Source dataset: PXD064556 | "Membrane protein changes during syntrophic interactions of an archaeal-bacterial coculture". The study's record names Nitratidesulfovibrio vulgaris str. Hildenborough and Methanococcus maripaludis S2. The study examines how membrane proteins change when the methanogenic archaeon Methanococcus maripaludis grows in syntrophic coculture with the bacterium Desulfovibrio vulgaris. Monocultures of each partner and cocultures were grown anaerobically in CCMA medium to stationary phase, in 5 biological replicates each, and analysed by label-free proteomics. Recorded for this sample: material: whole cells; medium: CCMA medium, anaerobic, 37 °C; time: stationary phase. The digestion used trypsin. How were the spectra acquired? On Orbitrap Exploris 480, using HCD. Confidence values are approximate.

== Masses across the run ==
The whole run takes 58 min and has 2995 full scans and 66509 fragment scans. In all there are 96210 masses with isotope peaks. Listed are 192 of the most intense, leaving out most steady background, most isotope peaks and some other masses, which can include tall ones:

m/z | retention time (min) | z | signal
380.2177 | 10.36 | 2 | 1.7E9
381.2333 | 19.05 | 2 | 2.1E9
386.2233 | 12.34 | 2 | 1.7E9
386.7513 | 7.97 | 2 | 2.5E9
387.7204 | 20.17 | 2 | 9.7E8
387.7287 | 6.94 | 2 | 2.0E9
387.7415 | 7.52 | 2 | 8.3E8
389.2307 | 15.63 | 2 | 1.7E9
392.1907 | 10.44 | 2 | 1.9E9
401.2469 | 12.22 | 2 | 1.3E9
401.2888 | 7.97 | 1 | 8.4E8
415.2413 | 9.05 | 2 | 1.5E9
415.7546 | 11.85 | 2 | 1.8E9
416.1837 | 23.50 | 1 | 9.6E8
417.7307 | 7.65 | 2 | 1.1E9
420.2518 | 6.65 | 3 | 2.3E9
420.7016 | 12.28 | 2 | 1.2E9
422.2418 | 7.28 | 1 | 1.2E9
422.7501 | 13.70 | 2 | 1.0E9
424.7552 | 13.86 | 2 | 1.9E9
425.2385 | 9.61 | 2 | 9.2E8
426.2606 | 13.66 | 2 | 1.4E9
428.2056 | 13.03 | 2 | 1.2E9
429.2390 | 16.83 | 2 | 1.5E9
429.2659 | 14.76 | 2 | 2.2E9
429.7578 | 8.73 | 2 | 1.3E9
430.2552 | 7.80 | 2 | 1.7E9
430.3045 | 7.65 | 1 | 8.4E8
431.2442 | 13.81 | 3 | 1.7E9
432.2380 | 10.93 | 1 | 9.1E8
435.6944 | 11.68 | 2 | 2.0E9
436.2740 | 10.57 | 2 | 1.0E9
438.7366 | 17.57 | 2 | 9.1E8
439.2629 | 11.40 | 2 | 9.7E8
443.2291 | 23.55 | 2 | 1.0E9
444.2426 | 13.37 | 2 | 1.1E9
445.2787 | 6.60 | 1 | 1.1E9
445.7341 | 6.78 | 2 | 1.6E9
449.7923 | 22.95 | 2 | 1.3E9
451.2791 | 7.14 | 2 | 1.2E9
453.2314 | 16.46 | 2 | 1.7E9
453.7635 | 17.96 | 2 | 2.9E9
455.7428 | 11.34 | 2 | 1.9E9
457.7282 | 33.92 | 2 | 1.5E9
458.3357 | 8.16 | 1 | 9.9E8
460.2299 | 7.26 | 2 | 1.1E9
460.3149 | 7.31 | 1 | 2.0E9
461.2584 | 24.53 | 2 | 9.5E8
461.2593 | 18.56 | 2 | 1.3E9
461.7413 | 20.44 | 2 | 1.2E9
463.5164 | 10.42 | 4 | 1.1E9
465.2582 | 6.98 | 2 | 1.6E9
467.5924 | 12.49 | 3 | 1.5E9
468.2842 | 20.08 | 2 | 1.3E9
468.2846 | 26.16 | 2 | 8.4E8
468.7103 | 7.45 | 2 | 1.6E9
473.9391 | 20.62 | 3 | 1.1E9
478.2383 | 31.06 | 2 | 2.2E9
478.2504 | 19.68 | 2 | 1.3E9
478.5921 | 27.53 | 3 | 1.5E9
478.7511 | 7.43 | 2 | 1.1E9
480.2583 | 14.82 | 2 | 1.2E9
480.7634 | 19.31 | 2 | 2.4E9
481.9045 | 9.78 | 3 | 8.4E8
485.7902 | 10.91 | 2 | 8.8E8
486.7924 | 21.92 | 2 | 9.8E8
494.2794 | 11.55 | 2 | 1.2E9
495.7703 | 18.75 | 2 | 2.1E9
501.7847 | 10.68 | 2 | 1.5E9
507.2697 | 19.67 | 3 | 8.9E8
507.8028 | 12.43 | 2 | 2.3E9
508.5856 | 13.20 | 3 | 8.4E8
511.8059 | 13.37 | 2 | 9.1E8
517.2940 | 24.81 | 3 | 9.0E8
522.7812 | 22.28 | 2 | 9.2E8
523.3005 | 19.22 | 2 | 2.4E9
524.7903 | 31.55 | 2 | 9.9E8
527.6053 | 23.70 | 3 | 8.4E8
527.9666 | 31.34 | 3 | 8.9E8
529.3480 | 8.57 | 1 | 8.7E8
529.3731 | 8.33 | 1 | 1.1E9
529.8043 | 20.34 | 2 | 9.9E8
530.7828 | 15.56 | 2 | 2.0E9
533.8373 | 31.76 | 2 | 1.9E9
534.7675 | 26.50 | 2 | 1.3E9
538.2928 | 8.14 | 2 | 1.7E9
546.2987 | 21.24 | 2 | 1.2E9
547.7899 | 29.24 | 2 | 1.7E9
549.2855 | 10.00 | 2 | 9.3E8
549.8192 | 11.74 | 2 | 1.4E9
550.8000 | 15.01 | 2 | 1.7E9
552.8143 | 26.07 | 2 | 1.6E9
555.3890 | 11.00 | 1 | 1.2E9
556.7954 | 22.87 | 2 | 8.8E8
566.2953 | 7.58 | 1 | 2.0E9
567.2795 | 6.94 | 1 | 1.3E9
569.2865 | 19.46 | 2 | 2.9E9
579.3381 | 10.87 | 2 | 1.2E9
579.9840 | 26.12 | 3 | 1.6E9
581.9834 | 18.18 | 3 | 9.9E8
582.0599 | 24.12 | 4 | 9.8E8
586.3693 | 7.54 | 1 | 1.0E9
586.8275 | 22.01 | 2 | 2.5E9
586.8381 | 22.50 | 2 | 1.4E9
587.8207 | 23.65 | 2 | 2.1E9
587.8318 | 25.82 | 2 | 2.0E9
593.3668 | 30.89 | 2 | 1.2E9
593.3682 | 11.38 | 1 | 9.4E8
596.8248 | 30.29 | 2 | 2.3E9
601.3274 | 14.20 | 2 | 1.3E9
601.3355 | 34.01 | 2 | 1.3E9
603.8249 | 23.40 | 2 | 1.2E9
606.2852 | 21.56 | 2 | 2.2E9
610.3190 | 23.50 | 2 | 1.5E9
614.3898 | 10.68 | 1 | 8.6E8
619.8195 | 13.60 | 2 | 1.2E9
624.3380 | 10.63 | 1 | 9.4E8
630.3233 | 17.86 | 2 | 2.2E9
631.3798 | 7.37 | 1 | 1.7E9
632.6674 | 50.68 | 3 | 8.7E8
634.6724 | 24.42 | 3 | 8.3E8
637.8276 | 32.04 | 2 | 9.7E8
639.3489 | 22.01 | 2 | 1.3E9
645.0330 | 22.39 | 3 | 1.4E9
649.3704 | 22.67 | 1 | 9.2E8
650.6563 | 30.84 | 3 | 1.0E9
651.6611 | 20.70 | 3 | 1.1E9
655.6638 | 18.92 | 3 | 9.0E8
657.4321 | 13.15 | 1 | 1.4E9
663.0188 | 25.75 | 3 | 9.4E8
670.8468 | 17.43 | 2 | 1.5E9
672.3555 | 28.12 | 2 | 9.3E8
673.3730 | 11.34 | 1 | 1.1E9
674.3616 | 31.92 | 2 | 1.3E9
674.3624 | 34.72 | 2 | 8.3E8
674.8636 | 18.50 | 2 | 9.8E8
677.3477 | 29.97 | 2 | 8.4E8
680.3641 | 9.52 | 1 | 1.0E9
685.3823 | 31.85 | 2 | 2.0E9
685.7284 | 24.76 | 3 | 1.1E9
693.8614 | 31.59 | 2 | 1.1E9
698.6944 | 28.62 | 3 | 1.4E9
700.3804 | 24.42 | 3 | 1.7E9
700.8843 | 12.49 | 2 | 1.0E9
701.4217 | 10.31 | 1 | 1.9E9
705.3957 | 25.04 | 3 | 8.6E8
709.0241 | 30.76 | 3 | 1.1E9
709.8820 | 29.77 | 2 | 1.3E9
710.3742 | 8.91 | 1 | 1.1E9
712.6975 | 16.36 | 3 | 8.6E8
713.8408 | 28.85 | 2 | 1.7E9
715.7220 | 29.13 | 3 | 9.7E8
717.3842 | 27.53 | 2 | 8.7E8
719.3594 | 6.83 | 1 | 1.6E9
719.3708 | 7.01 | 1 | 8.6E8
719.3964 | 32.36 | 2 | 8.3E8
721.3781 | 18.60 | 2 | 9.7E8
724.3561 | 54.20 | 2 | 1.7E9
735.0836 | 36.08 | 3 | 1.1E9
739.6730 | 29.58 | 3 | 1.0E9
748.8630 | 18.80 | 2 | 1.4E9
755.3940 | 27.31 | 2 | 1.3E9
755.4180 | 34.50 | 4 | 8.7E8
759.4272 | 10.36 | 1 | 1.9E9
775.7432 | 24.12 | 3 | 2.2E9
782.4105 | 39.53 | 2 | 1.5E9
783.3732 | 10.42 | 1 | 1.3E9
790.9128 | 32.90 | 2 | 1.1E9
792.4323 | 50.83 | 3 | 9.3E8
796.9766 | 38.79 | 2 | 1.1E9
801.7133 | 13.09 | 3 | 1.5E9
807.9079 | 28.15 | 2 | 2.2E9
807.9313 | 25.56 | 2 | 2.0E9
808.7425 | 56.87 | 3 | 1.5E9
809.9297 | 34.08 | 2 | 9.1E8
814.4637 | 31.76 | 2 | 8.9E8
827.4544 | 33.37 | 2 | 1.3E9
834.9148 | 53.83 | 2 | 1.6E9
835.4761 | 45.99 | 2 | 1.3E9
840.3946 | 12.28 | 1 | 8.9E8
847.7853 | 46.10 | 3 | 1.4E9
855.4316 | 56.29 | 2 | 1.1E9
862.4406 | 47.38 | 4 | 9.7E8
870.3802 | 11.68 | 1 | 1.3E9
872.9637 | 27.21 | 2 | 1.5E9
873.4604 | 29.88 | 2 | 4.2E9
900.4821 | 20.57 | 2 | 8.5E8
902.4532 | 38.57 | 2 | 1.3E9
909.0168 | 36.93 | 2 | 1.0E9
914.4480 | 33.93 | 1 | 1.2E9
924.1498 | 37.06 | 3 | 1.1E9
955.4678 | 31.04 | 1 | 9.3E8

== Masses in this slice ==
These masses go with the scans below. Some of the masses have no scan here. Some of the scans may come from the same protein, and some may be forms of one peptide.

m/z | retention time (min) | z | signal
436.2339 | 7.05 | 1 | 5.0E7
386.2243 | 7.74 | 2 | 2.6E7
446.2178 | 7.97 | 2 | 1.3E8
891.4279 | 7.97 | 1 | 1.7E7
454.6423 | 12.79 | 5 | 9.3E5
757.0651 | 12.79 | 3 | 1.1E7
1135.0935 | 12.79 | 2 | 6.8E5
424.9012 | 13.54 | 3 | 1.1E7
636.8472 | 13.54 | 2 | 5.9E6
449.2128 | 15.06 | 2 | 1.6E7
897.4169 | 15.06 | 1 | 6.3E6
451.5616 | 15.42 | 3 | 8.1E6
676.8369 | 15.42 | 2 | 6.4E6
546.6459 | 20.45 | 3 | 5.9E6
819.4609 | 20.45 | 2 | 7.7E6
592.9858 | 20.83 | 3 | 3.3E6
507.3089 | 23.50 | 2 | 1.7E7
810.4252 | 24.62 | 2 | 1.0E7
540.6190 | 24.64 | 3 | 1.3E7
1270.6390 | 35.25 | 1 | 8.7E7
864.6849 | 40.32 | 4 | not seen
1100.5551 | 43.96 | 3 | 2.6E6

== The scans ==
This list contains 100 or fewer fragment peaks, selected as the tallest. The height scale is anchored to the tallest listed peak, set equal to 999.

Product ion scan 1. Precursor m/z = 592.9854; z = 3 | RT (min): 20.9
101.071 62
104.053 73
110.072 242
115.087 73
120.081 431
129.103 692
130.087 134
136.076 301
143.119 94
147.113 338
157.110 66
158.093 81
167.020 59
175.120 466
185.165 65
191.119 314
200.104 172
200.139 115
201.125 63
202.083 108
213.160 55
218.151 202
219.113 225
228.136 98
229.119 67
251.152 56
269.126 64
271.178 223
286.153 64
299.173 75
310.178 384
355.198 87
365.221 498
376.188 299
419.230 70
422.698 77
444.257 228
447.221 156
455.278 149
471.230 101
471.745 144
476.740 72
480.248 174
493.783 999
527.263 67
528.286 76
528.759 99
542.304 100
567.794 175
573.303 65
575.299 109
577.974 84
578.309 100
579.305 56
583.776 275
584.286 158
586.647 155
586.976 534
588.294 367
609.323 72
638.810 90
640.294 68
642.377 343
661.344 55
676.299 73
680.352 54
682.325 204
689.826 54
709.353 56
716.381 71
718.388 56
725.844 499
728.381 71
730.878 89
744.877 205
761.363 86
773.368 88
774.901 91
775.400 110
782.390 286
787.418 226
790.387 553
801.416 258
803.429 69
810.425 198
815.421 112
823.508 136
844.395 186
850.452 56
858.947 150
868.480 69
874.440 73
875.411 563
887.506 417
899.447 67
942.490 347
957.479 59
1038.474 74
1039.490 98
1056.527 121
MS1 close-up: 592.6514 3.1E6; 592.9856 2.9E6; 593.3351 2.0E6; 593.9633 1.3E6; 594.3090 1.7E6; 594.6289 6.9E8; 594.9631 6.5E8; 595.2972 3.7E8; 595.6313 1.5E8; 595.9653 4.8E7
Explained peaks:
ion	m/z
y1+	175.120
y5+	642.377
y8++	493.783
y11++	661.344
y14++	774.901
y15++	810.425
b5+	455.278
b5++	228.136
b8+	790.387
b11++	567.794
b13++	709.353
b14++	744.877
b15++	801.416
y1-H2O+	157.110
y1-NH3+	158.093
y2-NH3+	271.178
y4-NH3+	528.286
y7-NH3+	868.480
b8-NH3+	773.368
parent-H2O+++	586.647
parent-NH3+++	586.976
int(AGA)	200.104
int(AGAV)	299.173
Imm-Y	136.076
y14++ iso1	775.400
First choice: RAGAVYGDTSRPWALR selected as M+1
Confidence: 99%

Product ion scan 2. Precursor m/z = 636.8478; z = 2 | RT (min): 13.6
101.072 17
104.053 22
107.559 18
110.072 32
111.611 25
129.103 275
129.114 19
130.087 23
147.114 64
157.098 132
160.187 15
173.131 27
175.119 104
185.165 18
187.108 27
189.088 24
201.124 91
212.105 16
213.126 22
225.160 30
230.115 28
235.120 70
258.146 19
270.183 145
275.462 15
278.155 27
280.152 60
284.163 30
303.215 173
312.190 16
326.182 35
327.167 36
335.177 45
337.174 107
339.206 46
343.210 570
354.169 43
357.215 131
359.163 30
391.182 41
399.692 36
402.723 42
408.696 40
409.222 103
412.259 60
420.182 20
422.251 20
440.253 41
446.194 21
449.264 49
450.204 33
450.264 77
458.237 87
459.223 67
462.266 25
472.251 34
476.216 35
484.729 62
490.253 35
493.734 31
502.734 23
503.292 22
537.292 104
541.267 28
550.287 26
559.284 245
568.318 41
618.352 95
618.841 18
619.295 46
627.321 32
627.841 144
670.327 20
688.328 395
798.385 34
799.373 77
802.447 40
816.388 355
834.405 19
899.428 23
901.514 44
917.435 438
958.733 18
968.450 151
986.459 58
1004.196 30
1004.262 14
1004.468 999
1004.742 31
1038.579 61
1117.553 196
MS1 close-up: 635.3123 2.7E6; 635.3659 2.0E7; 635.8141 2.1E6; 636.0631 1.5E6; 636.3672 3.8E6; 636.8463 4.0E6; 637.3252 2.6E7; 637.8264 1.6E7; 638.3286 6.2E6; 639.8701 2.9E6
Explained peaks:
ion	m/z
y1+	175.119
y4+	503.292
y7+	802.447
y8+	901.514
y9+	1038.579
y10++	568.318
b2+	235.120
b3-H2O+	354.169
parent-H2O++	627.841
Imm-Q	101.072
Imm-H	110.072
Imm-R	129.114
First choice: HPHVALDSLQR
Confidence: 90%
Another precursor seems to contribute: GVISTQETDPAR [z=2] - b2+ 157.098, b3+ 270.183, y3+ 343.210, b4+ 357.215, y4+ 458.237, y5+ 559.284, y6+ 688.328, y7+ 816.388, y8+ 917.435, y9+ 1004.468, y10+ 1117.553

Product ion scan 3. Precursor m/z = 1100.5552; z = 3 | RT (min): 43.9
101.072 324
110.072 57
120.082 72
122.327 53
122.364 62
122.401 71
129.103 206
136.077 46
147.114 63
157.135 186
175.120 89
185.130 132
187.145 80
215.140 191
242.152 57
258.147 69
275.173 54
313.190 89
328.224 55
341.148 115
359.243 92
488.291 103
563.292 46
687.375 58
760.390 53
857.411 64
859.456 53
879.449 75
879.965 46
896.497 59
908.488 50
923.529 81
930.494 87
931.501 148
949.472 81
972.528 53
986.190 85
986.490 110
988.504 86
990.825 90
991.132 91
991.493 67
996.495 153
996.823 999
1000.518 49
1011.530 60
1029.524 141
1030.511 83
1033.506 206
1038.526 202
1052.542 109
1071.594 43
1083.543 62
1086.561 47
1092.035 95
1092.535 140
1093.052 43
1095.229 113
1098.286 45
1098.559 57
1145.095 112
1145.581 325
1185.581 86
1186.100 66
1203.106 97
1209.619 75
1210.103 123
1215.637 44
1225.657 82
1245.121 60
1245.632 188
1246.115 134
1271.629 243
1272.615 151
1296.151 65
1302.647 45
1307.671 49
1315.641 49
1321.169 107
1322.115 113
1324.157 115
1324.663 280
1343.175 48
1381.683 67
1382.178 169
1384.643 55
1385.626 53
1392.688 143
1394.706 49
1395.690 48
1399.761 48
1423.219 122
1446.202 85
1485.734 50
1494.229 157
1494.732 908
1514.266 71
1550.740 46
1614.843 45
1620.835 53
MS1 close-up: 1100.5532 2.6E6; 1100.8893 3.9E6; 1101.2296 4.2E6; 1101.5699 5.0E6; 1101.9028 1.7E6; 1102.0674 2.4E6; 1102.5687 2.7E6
Explained peaks:
ion	m/z
y1+	175.120
y3+	359.243
y15++	879.965
y16++	930.494
y19++	1145.095
y20++	1209.619
y21++	1245.121
y23++	1324.157
y24++	1381.683
y27++	1494.229
y27+++	996.495
b2+	185.130
b3+	313.190
y23-NH3++	1315.641
y27-NH3++	1485.734
a2+	157.135
Imm-Q	101.072
Imm-Y	136.077
y23++ iso1	1324.663
y24++ iso1	1382.178
First choice: ALQPGADGTAEWQDTWYAAIGQLPREDAIR
Confidence: 90%

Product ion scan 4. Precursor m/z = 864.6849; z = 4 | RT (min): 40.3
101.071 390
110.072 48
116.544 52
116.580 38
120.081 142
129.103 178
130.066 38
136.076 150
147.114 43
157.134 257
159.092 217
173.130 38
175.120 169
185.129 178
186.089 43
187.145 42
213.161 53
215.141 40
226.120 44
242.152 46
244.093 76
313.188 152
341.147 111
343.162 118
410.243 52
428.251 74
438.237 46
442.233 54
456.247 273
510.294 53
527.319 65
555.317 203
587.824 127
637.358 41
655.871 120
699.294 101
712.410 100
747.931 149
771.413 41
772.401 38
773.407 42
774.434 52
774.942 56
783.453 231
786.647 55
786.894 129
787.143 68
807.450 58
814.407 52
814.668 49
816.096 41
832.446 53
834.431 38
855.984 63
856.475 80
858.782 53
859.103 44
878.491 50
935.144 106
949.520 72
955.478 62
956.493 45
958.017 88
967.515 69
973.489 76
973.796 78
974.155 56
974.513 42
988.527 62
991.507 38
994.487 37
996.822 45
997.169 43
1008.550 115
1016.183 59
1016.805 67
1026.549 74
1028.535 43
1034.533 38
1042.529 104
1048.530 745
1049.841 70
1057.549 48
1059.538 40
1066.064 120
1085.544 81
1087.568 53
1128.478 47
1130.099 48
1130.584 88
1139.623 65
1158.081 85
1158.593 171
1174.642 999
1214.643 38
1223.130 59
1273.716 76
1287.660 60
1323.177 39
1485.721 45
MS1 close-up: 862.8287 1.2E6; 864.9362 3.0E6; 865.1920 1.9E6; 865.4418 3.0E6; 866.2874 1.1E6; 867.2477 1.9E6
Against scan 3, this peptide measures about 156.07 Da heavier. The peaks in common include that scan's b2+, b3+ and y1+. Shifted by that mass, divided by the ion's charge: scan 3's y15++ to 958.017 (y16++ here), y16++ to 1008.550 (y17++ here), y19++ to 1223.130 (y20++ here), y20++ to 1287.660 (y21++ here), y21++ to 1323.177 (y22++ here).
Explained peaks:
ion	m/z
y1+	175.120
y11++	655.871
y12++	712.410
y13++	747.931
y14++	783.453
y16++	958.017
y17++	1008.550
y18++	1066.064
y19++	1130.099
y20++	1223.130
y21++	1287.660
y21+++	858.782
y22++	1323.177
y24+++	935.144
y25+++	973.489
y26+++	997.169
y27+++	1016.183
y28+++	1048.530
y28++++	786.647
b2+	185.129
b3+	313.188
b4+	410.243
y14-H2O++	774.434
y14-NH3++	774.942
y15-H2O++	855.984
y15-NH3++	856.475
y16-NH3++	949.520
y18-NH3++	1057.549
y20-NH3++	1214.643
a2+	157.134
int(PGA)	226.120
int(AIG)	242.152
int(PGAD)	341.147
Imm-Q	101.071
Imm-Y	136.076
Imm-W	159.092
y28++++ iso1	786.894
y28++++ iso2	787.143
First choice: ALQPGADGTAEWQDTWYAAIGQLPREDAIRR
Confidence: 99%
Another precursor seems to contribute: AGDVLVPQAAFAPFVAR [z=2] - b3+ 244.093, b4+ 343.162, b5+ 456.247, b6+ 555.317, y8+ 878.491, y11+ 1174.642, y12+ 1273.716

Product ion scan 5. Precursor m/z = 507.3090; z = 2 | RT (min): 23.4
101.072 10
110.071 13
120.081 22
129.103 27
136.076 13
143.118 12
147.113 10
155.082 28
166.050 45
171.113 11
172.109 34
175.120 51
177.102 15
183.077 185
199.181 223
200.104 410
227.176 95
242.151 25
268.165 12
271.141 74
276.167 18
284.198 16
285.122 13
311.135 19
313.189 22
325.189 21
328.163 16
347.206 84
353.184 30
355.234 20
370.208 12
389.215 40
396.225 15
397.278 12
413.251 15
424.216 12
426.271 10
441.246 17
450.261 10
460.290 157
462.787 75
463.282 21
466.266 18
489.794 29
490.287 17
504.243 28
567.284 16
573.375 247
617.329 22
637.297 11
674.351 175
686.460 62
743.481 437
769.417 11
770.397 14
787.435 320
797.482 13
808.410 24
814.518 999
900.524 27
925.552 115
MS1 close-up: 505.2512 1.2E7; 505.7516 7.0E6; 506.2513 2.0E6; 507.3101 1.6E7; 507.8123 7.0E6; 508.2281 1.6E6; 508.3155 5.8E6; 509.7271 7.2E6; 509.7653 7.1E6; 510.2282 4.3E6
Explained peaks:
ion	m/z
y1+	175.120
y2+	276.167
y3+	347.206
y4+	460.290
y5+	573.375
y6+	686.460
y7+	743.481
y8+	814.518
b2+	200.104
b3+	271.141
b4+	328.163
b5+	441.246
y9-NH3+	925.552
y9-H2O++	462.787
y9-NH3++	463.282
b2-NH3+	183.077
b4-NH3+	311.135
b5-NH3+	424.216
a2+	172.109
a5+	413.251
int(GL-CO)	143.118
int(GL)	171.113
int(LL-CO)	199.181
int(LL)	227.176
int(AGL)	242.151
int(GLL)	284.198
int(AGLL)	355.234
int(QAGL)	370.208
Imm-Q	101.072
First choice: AQAGLLLATR
Confidence: 90%

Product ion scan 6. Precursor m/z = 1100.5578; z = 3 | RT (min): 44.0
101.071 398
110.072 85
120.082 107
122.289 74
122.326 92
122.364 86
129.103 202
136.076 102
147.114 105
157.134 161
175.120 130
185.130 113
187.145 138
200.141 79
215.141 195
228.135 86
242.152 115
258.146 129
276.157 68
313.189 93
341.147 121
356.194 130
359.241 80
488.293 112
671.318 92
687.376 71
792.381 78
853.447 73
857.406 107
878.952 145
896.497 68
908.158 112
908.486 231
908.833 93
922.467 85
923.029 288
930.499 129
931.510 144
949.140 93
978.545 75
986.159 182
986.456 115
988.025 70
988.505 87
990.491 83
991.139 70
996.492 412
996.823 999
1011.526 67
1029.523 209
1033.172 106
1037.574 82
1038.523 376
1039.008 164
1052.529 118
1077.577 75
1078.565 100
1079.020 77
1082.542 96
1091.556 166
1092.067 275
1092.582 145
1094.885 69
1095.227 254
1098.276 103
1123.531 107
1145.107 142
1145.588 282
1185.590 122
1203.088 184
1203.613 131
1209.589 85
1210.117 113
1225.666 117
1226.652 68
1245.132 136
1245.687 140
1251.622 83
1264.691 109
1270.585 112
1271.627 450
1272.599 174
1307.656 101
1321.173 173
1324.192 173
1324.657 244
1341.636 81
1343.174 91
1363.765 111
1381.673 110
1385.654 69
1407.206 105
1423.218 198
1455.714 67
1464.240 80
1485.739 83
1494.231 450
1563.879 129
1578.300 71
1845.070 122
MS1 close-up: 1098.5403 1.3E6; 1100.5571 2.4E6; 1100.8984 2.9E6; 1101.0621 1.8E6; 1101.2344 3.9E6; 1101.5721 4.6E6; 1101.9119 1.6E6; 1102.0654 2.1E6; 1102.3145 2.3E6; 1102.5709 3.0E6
The same precursor as scan 3 and at about the same time. Recurring here: scan 3's b3+, y1+, y3+, y16++, y21++, y24++, y27++ and y27+++.
Explained peaks:
ion	m/z
y1+	175.120
y3+	359.241
y16++	930.499
y17++	988.025
y21++	1245.132
y24++	1381.673
y27++	1494.231
y27+++	996.492
b2+	185.130
b3+	313.189
a2+	157.134
parent-NH3+++	1094.885
Imm-Q	101.071
Imm-Y	136.076
y27+++ iso1	996.823
parent-NH3+++ iso1	1095.227
First choice: ALQPGADGTAEWQDTWYAAIGQLPREDAIR
Confidence: 90%
Another precursor seems to contribute: NLQPALTVVNLALWQHVAGR [z=2] - b2+ 228.135, b3+ 356.194, y7+ 853.447, y9+ 1037.574, y12+ 1363.765, y14+ 1563.879, y17+ 1845.070

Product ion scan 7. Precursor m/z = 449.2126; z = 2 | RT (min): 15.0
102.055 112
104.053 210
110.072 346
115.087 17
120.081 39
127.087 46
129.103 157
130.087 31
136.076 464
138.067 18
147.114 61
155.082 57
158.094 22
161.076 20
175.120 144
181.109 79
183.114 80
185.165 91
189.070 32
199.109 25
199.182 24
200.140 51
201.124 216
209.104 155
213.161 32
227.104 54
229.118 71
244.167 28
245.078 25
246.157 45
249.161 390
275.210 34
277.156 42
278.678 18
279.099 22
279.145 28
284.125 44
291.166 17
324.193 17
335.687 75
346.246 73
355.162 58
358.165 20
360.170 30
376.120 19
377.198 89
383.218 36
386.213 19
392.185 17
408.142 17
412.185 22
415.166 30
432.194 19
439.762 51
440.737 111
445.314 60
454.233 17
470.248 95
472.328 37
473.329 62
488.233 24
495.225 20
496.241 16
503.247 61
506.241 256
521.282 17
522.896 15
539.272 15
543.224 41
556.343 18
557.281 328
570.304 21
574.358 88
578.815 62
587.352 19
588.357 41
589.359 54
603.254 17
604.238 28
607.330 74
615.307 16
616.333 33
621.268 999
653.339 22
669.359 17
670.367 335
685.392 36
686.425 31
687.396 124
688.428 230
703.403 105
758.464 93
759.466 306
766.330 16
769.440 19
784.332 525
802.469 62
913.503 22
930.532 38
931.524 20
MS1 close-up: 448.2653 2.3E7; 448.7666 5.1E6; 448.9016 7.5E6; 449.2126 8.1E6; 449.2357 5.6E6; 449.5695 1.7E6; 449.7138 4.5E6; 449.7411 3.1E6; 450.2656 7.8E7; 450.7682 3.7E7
Explained peaks:
ion	m/z
y1+	175.120
y2+	246.157
y3+	377.198
y4+	506.241
y5+	621.268
y6+	784.332
b2+	277.156
b3+	392.185
y1-NH3+	158.094
y3-NH3+	360.170
y4-H2O+	488.233
y5-H2O+	603.254
y5-NH3+	604.238
a2+	249.161
int(DEM)	376.120
int(YDE)	408.142
Imm-E	102.055
Imm-M	104.053
Imm-Y	136.076
First choice: LYDEMAR
Confidence: 99%
Another precursor seems to contribute: MGPEQVEEVAKK [z=3] - y1+ 147.114, b2+ 189.070, y2+ 275.210, y3+ 346.246, b4+ 415.166, y4+ 445.314, b5+ 543.224, y5+ 574.358, y6+ 703.403, y7+ 802.469, y8+ 930.532

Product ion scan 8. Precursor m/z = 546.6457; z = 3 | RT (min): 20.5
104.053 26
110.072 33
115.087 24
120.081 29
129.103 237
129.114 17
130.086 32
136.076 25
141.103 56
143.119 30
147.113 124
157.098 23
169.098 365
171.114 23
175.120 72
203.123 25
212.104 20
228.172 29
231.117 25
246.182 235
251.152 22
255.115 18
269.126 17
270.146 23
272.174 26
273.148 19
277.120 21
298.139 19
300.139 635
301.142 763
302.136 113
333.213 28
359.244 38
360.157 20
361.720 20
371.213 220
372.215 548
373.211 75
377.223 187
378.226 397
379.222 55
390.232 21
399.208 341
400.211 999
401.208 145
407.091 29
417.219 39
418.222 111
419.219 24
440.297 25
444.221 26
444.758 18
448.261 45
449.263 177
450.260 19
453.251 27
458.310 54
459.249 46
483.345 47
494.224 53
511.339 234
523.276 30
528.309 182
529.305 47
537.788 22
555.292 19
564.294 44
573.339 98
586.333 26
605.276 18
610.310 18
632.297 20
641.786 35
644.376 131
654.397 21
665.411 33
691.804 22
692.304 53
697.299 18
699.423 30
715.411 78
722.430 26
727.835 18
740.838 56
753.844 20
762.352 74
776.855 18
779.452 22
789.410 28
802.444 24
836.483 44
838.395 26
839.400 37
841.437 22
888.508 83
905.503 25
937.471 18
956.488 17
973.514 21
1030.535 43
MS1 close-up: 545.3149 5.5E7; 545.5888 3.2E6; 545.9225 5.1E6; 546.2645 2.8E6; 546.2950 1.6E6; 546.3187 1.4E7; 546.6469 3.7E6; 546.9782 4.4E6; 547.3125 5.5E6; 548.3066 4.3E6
Explained peaks:
ion	m/z
y1+	175.120
y3+	359.244
y4+	458.310
y5+	573.339
y6+	644.376
y7+	715.411
y8+	802.444
y11+	973.514
y12+	1030.535
y13++	564.294
b4+	440.297
b5+	511.339
b7+	665.411
b7++	333.213
b8+	722.430
b8++	361.720
b9+	779.452
b9++	390.232
b10+	836.483
y11-NH3+	956.488
y13-H2O++	555.292
b11-H2O+	905.503
b11-H2O++	453.251
a1+	129.114
a5+	483.345
First choice: RLVAAPGGGGSAADVLAR
Confidence: 90%
Another precursor seems to contribute: KGWTLIVGGNSGGHPR [z=3] - y2+ 272.174, y5+ 523.276, b5+ 586.333, y6+ 610.310, b6+ 699.423, y9+ 838.395

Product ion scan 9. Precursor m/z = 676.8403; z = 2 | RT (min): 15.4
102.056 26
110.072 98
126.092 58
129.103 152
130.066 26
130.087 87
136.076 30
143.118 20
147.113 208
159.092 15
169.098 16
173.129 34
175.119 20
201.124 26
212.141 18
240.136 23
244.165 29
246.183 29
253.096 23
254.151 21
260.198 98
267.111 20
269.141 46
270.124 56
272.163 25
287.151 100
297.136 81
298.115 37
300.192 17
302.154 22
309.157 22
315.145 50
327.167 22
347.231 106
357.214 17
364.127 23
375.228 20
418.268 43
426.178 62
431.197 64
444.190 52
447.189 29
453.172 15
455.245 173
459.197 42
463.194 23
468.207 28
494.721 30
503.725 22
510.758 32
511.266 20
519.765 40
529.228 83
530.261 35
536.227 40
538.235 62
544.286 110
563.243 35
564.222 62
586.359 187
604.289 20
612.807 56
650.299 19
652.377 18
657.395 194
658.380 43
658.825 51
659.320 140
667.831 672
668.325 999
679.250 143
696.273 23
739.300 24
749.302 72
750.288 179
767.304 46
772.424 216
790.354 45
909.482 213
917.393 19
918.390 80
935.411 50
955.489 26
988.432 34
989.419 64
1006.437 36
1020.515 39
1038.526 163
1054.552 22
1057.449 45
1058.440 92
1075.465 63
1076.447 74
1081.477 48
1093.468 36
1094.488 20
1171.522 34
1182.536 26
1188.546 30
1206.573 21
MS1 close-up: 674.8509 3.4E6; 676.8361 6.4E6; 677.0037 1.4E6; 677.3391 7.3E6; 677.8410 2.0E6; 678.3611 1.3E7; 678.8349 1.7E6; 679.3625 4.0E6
Explained peaks:
ion	m/z
y1+	147.113
y2+	260.198
y3+	347.231
y4+	418.268
y6+	586.359
y7+	657.395
y8+	772.424
y9+	909.482
y9++	455.245
y10+	1038.526
y10++	519.765
y11++	612.807
b2+	315.145
b3+	444.190
b5+	696.273
b8+	935.411
b8++	468.207
b9+	1006.437
b9++	503.725
b10+	1093.468
y1-H2O+	129.103
y1-NH3+	130.087
y10-H2O+	1020.515
y10-H2O++	510.758
y11-NH3++	604.289
b2-H2O+	297.136
b3-H2O+	426.178
b4-H2O+	563.243
b4-NH3+	564.222
b5-NH3+	679.250
b6-H2O+	749.302
b6-NH3+	750.288
b8-H2O+	917.393
b8-H2O++	459.197
b9-H2O+	988.432
b9-NH3+	989.419
b9-H2O++	494.721
b10-H2O+	1075.465
b10-NH3+	1076.447
b10-H2O++	538.235
b11-H2O+	1188.546
a2+	287.151
parent-H2O++	667.831
parent-NH3++	668.325
int(AP)	169.098
int(SL-CO)	173.129
int(SL)	201.124
int(APA)	240.136
int(HD)	253.096
int(ASL-H2O)	254.151
int(EH)	267.111
int(ASL)	272.163
int(PAAS)	327.167
int(EHDA)	453.172
Imm-E	102.056
Imm-H	110.072
Imm-W	159.092
First choice: QWEHDAPAASLK
Confidence: 99%

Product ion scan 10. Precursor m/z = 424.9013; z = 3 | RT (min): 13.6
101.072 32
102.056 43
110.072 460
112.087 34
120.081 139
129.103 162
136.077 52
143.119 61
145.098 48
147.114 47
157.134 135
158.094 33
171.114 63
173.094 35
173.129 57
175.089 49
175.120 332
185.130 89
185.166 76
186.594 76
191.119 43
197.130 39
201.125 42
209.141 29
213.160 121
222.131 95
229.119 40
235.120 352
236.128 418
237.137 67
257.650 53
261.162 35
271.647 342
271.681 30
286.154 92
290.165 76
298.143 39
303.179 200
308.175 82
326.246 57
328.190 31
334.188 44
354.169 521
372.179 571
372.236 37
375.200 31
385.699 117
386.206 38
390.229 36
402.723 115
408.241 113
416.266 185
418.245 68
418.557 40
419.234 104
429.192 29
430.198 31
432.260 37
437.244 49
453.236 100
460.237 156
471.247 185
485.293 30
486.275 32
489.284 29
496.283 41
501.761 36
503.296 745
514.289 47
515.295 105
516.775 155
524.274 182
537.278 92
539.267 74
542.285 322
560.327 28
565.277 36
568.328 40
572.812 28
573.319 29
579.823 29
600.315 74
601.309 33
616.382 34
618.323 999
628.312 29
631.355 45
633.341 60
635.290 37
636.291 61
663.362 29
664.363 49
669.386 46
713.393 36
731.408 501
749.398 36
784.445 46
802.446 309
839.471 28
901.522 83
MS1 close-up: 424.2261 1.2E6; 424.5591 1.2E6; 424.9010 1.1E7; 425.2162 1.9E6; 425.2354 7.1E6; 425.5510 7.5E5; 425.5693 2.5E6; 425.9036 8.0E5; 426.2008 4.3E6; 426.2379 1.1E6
Same neutral mass as scan 2, in a different charge state and at about the same time. Shared peaks include that scan's b2+, y1+, y4+, y7+ and y8+.
Explained peaks:
ion	m/z
y1+	175.120
y2+	303.179
y3+	416.266
y4+	503.296
y5+	618.323
y6+	731.408
y7+	802.446
y8+	901.522
b2+	235.120
b3+	372.179
b3++	186.594
b4+	471.247
b4++	236.128
b5+	542.285
b5++	271.647
b6++	328.190
b7++	385.699
y1-NH3+	158.094
y2-NH3+	286.154
y5-H2O+	600.315
y6-H2O+	713.393
b3-H2O+	354.169
b4-H2O+	453.236
b5-H2O+	524.274
a5+	514.289
int(VA-CO)	143.119
int(AL-CO)	157.134
int(VA)	171.114
int(SL-CO)	173.129
int(AL)	185.130
int(SL)	201.125
int(HV-CO)	209.141
int(LD)	229.119
int(HV)	237.137
int(HVA)	308.175
int(PHV)	334.188
int(PHVALD)	633.341
Imm-Q	101.072
Imm-H	110.072
Imm-R-NH3	112.087
First choice: HPHVALDSLQR
Confidence: 99%

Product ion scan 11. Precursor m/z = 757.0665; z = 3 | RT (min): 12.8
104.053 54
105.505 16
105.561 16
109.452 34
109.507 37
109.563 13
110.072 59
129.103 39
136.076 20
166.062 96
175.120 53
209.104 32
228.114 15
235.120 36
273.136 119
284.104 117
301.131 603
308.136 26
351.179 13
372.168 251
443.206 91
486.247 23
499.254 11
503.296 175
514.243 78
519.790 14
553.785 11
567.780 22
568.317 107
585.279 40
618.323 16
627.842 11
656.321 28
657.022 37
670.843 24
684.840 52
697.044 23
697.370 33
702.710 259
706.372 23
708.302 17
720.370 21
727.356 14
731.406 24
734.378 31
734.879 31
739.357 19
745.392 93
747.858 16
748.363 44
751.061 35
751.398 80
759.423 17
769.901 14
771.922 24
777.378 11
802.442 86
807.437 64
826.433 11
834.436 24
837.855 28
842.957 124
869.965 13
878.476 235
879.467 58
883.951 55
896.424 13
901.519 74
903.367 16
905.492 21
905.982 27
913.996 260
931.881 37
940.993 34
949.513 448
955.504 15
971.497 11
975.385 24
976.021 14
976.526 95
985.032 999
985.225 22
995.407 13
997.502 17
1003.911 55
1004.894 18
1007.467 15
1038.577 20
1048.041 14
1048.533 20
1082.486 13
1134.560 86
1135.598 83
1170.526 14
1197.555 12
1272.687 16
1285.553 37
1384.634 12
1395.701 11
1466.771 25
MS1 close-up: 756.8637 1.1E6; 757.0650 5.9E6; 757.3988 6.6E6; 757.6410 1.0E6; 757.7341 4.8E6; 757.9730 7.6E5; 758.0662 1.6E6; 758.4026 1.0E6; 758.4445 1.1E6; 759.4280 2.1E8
Relative to scan 10, the neutral mass is about 996.50 Da heavier. Shared peaks include that scan's y1+, y4+, y5+, y6+, y7+ and y8+. Shifted by that mass, divided by the ion's charge: scan 10's b3++ to 684.840 (b13++ here), b4++ to 734.378 (b14++ here), b6++ to 826.433 (b16++ here), b7++ to 883.951 (b17++ here).
Explained peaks:
ion	m/z
y1+	175.120
y4+	503.296
y5+	618.323
y6+	731.406
y7+	802.442
y8+	901.519
y9+	1038.577
y9++	519.790
y10++	568.317
y11+	1272.687
y13++	771.922
y14++	807.437
y15++	842.957
y16++	878.476
y17++	913.996
y18++	949.513
y19++	985.032
y19+++	657.022
y20+++	702.710
b2+	301.131
b3+	372.168
b4+	443.206
b5+	514.243
b6+	585.279
b7+	656.321
b8+	727.356
b10+	997.502
b10++	499.254
b11+	1134.560
b11++	567.780
b13++	684.840
b14++	734.378
b16++	826.433
b17++	883.951
b20++	1048.041
y11-H2O++	627.842
y15-NH3++	834.436
y16-NH3++	869.965
y18-NH3++	940.993
y19-H2O++	976.021
y19-NH3++	976.526
a2+	273.136
a5+	486.247
parent-H2O+++	751.061
int(HA)	209.104
int(HP)	235.120
int(HAAA)	351.179
Imm-H	110.072
Imm-Y	136.076
b14++ iso1	734.879
parent-H2O+++ iso1	751.398
First choice: YHAAAAAANRHPHVALDSLQR
Confidence: 99%
Another precursor seems to contribute: KVDYETATEETAR [z=2] - y7+ 777.378, y9+ 1007.467, y10+ 1170.526, y11+ 1285.553, y12+ 1384.634

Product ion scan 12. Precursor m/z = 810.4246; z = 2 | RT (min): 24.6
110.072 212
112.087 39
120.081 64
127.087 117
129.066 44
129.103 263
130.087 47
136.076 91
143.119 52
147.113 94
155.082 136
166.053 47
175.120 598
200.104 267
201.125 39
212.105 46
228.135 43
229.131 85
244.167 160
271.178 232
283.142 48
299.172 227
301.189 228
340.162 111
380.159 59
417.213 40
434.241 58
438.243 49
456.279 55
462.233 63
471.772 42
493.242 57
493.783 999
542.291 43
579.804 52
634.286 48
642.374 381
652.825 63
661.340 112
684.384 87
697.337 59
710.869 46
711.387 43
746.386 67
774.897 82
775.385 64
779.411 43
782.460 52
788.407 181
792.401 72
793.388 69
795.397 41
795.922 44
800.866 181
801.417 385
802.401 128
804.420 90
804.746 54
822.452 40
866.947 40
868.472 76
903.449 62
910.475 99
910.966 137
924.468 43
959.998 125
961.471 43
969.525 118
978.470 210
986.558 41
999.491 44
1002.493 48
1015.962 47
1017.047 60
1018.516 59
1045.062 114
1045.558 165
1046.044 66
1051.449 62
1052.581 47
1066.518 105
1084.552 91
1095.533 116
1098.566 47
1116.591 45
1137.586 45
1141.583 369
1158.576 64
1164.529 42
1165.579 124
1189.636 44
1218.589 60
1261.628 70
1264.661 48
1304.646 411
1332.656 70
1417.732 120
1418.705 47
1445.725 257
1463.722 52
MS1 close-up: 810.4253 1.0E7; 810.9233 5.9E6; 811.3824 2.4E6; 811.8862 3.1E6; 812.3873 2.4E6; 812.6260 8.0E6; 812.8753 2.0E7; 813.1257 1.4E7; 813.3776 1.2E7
Explained peaks:
ion	m/z
y1+	175.120
y5+	642.374
y8+	986.558
y8++	493.783
y10++	579.804
y11++	661.340
y12++	710.869
y13++	746.386
y14++	774.897
b2+	129.066
b3+	200.104
b4+	299.172
b5+	462.233
b7+	634.286
b10+	978.470
b13+	1332.656
b14+	1445.725
y2-NH3+	271.178
y7-NH3+	868.472
y8-NH3+	969.525
y9-NH3+	1084.552
y9-H2O++	542.291
y10-NH3+	1141.583
y11-NH3+	1304.646
y11-NH3++	652.825
a5+	434.241
a14+	1417.732
parent-H2O++	801.417
int(GAV)	228.135
Imm-R-NH3	112.087
Imm-Y	136.076
First choice: AGAVYGDTSRPWALR
Confidence: 99%

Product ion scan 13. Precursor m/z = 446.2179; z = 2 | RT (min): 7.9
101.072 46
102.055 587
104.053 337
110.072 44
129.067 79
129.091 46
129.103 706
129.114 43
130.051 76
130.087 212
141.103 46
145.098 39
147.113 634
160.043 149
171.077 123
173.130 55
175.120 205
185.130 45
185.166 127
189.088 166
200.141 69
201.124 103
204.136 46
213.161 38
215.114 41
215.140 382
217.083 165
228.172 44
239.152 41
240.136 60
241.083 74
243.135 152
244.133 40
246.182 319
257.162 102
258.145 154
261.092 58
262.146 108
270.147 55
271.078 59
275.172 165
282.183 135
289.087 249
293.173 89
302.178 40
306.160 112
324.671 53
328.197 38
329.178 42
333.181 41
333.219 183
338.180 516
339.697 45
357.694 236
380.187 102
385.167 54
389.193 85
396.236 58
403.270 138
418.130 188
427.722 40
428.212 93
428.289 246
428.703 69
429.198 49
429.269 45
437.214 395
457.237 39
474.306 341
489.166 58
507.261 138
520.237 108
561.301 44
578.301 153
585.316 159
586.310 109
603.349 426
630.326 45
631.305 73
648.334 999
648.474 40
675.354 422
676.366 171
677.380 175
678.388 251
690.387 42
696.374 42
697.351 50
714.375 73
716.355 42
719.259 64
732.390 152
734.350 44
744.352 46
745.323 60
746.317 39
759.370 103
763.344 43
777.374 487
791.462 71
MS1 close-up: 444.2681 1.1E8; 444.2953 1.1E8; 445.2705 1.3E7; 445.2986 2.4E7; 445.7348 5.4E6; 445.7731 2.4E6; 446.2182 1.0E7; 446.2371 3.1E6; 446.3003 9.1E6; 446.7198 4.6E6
Explained peaks:
ion	m/z
y1+	147.113
y2+	275.172
y4+	507.261
y5+	578.301
y6+	675.354
y6++	338.180
b2+	217.083
b7+	745.323
y1-H2O+	129.103
y1-NH3+	130.087
y2-H2O+	257.162
y2-NH3+	258.145
y6-H2O++	329.178
a2+	189.088
parent-H2O++	437.214
int(PAT)	270.147
Imm-Q	101.072
Imm-M	104.053
First choice: TDPATMQK
Confidence: 99%

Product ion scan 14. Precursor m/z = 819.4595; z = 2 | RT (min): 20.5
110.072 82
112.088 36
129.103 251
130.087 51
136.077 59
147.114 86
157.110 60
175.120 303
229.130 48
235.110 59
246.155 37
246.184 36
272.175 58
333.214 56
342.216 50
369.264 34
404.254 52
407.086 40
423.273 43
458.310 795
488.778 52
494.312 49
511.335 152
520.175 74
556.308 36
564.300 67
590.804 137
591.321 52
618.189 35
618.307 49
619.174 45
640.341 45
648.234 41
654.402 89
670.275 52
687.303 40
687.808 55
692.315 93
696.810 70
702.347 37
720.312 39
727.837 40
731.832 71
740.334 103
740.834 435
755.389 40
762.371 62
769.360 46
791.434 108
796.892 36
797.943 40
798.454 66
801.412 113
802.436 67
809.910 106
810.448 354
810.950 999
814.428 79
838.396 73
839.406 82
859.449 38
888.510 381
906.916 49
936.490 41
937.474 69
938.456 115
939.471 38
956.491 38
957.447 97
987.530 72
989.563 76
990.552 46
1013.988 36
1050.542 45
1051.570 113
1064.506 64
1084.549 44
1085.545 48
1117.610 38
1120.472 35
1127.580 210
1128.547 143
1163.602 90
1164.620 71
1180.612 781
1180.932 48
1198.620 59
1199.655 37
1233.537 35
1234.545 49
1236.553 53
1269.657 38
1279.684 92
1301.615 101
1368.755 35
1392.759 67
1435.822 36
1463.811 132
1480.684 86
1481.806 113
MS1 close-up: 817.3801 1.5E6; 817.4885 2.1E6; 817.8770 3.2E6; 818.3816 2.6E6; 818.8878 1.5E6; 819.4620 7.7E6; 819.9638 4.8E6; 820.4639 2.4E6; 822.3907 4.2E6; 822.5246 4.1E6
The same neutral mass as scan 8, at another charge and at about the same time. Shared peaks include that scan's b5+, y1+, y4+, y8+ and y13++.
Explained peaks:
ion	m/z
y1+	175.120
y2+	246.155
y4+	458.310
y8+	802.436
y9+	859.449
y13+	1127.580
y13++	564.300
y14+	1198.620
y15+	1269.657
y17+	1481.806
b3+	369.264
b5+	511.335
b14+	1180.612
b14++	590.804
b15+	1279.684
b15++	640.341
b16+	1392.759
b17+	1463.811
y1-H2O+	157.110
y2-NH3+	229.130
y3-NH3+	342.216
y5-NH3+	556.308
y11-NH3+	956.491
b4-NH3+	423.273
b5-NH3+	494.312
b12-H2O++	488.778
b14-NH3+	1163.602
parent-H2O++	810.448
parent-NH3++	810.950
Imm-R-NH3	112.088
First choice: RLVAAPGGGGSAADVLAR
Confidence: 99%

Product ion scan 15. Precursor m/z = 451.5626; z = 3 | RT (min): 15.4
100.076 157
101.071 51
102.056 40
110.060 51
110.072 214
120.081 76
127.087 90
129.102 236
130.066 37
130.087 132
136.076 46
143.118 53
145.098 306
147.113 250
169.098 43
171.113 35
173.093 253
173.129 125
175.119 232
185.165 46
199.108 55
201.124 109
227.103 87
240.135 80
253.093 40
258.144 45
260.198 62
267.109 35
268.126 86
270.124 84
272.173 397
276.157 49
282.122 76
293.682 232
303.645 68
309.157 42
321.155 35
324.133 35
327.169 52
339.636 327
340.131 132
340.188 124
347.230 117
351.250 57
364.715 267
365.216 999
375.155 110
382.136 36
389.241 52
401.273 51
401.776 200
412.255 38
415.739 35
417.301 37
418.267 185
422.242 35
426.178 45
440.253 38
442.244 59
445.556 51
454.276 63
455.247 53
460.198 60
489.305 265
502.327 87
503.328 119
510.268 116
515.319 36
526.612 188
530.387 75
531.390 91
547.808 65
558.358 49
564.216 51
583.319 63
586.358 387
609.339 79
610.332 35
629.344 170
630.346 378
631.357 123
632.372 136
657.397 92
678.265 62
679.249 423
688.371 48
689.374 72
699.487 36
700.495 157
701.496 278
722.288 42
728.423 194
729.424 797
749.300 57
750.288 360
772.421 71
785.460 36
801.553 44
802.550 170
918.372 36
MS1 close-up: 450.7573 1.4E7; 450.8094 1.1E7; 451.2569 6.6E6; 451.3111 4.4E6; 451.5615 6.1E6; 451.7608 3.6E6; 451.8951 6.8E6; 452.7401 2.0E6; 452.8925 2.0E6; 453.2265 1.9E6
The same neutral mass as scan 9, in a different charge state and at about the same time. Recurring here: that scan's y1+, y2+, y3+, y4+, y6+, y7+, y8+ and y9++.
Explained peaks:
ion	m/z
y1+	147.113
y2+	260.198
y3+	347.230
y4+	418.267
y5+	489.305
y6+	586.358
y6++	293.682
y7+	657.397
y8+	772.421
y9++	455.247
y1-H2O+	129.102
y1-NH3+	130.087
y4-NH3++	201.124
b3-H2O+	426.178
b4-NH3+	564.216
b4-H2O++	282.122
b5-H2O+	678.265
b5-NH3+	679.249
b5-H2O++	339.636
b5-NH3++	340.131
b6-H2O+	749.300
b6-NH3+	750.288
b6-H2O++	375.155
b8-NH3+	918.372
a1+	101.071
parent-H2O+++	445.556
int(APA)	240.135
int(HDA)	324.133
int(PAAS)	327.169
int(EHD)	382.136
int(PAASL)	440.253
Imm-E	102.056
Imm-H	110.072
First choice: QWEHDAPAASLK
Confidence: 99%

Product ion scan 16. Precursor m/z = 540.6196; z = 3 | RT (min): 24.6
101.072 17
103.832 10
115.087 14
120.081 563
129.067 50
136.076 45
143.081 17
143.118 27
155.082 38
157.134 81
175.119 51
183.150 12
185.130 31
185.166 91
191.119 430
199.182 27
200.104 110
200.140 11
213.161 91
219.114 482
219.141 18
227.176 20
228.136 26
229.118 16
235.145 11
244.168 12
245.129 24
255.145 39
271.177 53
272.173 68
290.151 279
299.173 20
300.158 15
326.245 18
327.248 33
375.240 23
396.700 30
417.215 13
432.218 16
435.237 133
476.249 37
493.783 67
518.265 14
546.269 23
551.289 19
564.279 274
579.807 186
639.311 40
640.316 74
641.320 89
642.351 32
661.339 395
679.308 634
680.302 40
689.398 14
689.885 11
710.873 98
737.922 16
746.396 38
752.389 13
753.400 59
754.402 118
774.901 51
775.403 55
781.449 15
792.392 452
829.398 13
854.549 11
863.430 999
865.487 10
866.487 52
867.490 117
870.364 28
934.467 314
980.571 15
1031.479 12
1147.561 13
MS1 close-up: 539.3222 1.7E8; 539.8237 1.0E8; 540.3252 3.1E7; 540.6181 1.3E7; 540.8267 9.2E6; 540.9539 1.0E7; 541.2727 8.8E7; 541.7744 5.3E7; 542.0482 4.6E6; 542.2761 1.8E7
The same neutral mass as scan 12, at another charge and at about the same time. Recurring here: that scan's b4+, y1+, y8++, y10++, y11++, y12++, y13++ and y14++.
Explained peaks:
ion	m/z
y1+	175.119
y8++	493.783
y10++	579.807
y11++	661.339
y12++	710.873
y13++	746.396
y14++	774.901
b2+	129.067
b3+	200.104
b4+	299.173
y2-NH3+	271.177
y6-NH3+	781.449
a2+	101.072
Imm-Y	136.076
y14++ iso1	775.403
First choice: AGAVYGDTSRPWALR
Confidence: 99%
Another precursor seems to contribute: FAALDEYPR [z=2] - b2+ 219.114, y2+ 272.173, b3+ 290.151, y3+ 435.237, b5+ 518.265, y4+ 564.279, y5+ 679.308, y6+ 792.392, y7+ 863.430, y8+ 934.467

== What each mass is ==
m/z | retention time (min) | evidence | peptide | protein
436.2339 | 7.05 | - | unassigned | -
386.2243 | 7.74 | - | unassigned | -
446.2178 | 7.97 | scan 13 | TDPATMQK | Leucine-binding protein domain-containing protein (Q72DW9)
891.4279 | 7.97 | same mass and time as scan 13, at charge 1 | TDPATMQK | Leucine-binding protein domain-containing protein (Q72DW9)
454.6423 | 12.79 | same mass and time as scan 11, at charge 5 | YHAAAAAANRHPHVALDSLQR | Leucine-binding protein domain-containing protein (Q72DW9)
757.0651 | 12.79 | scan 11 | YHAAAAAANRHPHVALDSLQR | Leucine-binding protein domain-containing protein (Q72DW9)
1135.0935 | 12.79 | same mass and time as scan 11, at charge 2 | YHAAAAAANRHPHVALDSLQR | Leucine-binding protein domain-containing protein (Q72DW9)
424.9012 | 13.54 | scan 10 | HPHVALDSLQR | Leucine-binding protein domain-containing protein (Q72DW9)
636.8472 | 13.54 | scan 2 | HPHVALDSLQR | Leucine-binding protein domain-containing protein (Q72DW9)
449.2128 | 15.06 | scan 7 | LYDEMAR | Leucine-binding protein domain-containing protein (Q72DW9)
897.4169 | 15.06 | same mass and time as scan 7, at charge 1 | LYDEMAR | Leucine-binding protein domain-containing protein (Q72DW9)
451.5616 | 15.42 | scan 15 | QWEHDAPAASLK | Leucine-binding protein domain-containing protein (Q72DW9)
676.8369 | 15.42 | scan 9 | QWEHDAPAASLK | Leucine-binding protein domain-containing protein (Q72DW9)
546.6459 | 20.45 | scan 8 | RLVAAPGGGGSAADVLAR | Leucine-binding protein domain-containing protein (Q72DW9)
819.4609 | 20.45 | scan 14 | RLVAAPGGGGSAADVLAR | Leucine-binding protein domain-containing protein (Q72DW9)
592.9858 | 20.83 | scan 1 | RAGAVYGDTSRPWALR selected as M+1 | Leucine-binding protein domain-containing protein (Q72DW9)
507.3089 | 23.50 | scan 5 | AQAGLLLATR | Leucine-binding protein domain-containing protein (Q72DW9)
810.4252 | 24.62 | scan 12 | AGAVYGDTSRPWALR | Leucine-binding protein domain-containing protein (Q72DW9)
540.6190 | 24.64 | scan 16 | AGAVYGDTSRPWALR | Leucine-binding protein domain-containing protein (Q72DW9)
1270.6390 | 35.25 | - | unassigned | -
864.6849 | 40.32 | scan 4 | ALQPGADGTAEWQDTWYAAIGQLPREDAIRR | Leucine-binding protein domain-containing protein (Q72DW9)
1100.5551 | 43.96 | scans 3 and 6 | ALQPGADGTAEWQDTWYAAIGQLPREDAIR | Leucine-binding protein domain-containing protein (Q72DW9)

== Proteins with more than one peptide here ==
- Scans 1, 2, 3, 4, 5, 6, 7, 8, 9, 10, 11, 12, 13, 14, 15 and 16: 11 peptides of Leucine-binding protein domain-containing protein (DVU_0810, Q72DW9, Nitratidesulfovibrio vulgaris). These scans cover residues 117-137, 140-207, 228-242 and 267-284 of its 686 residues.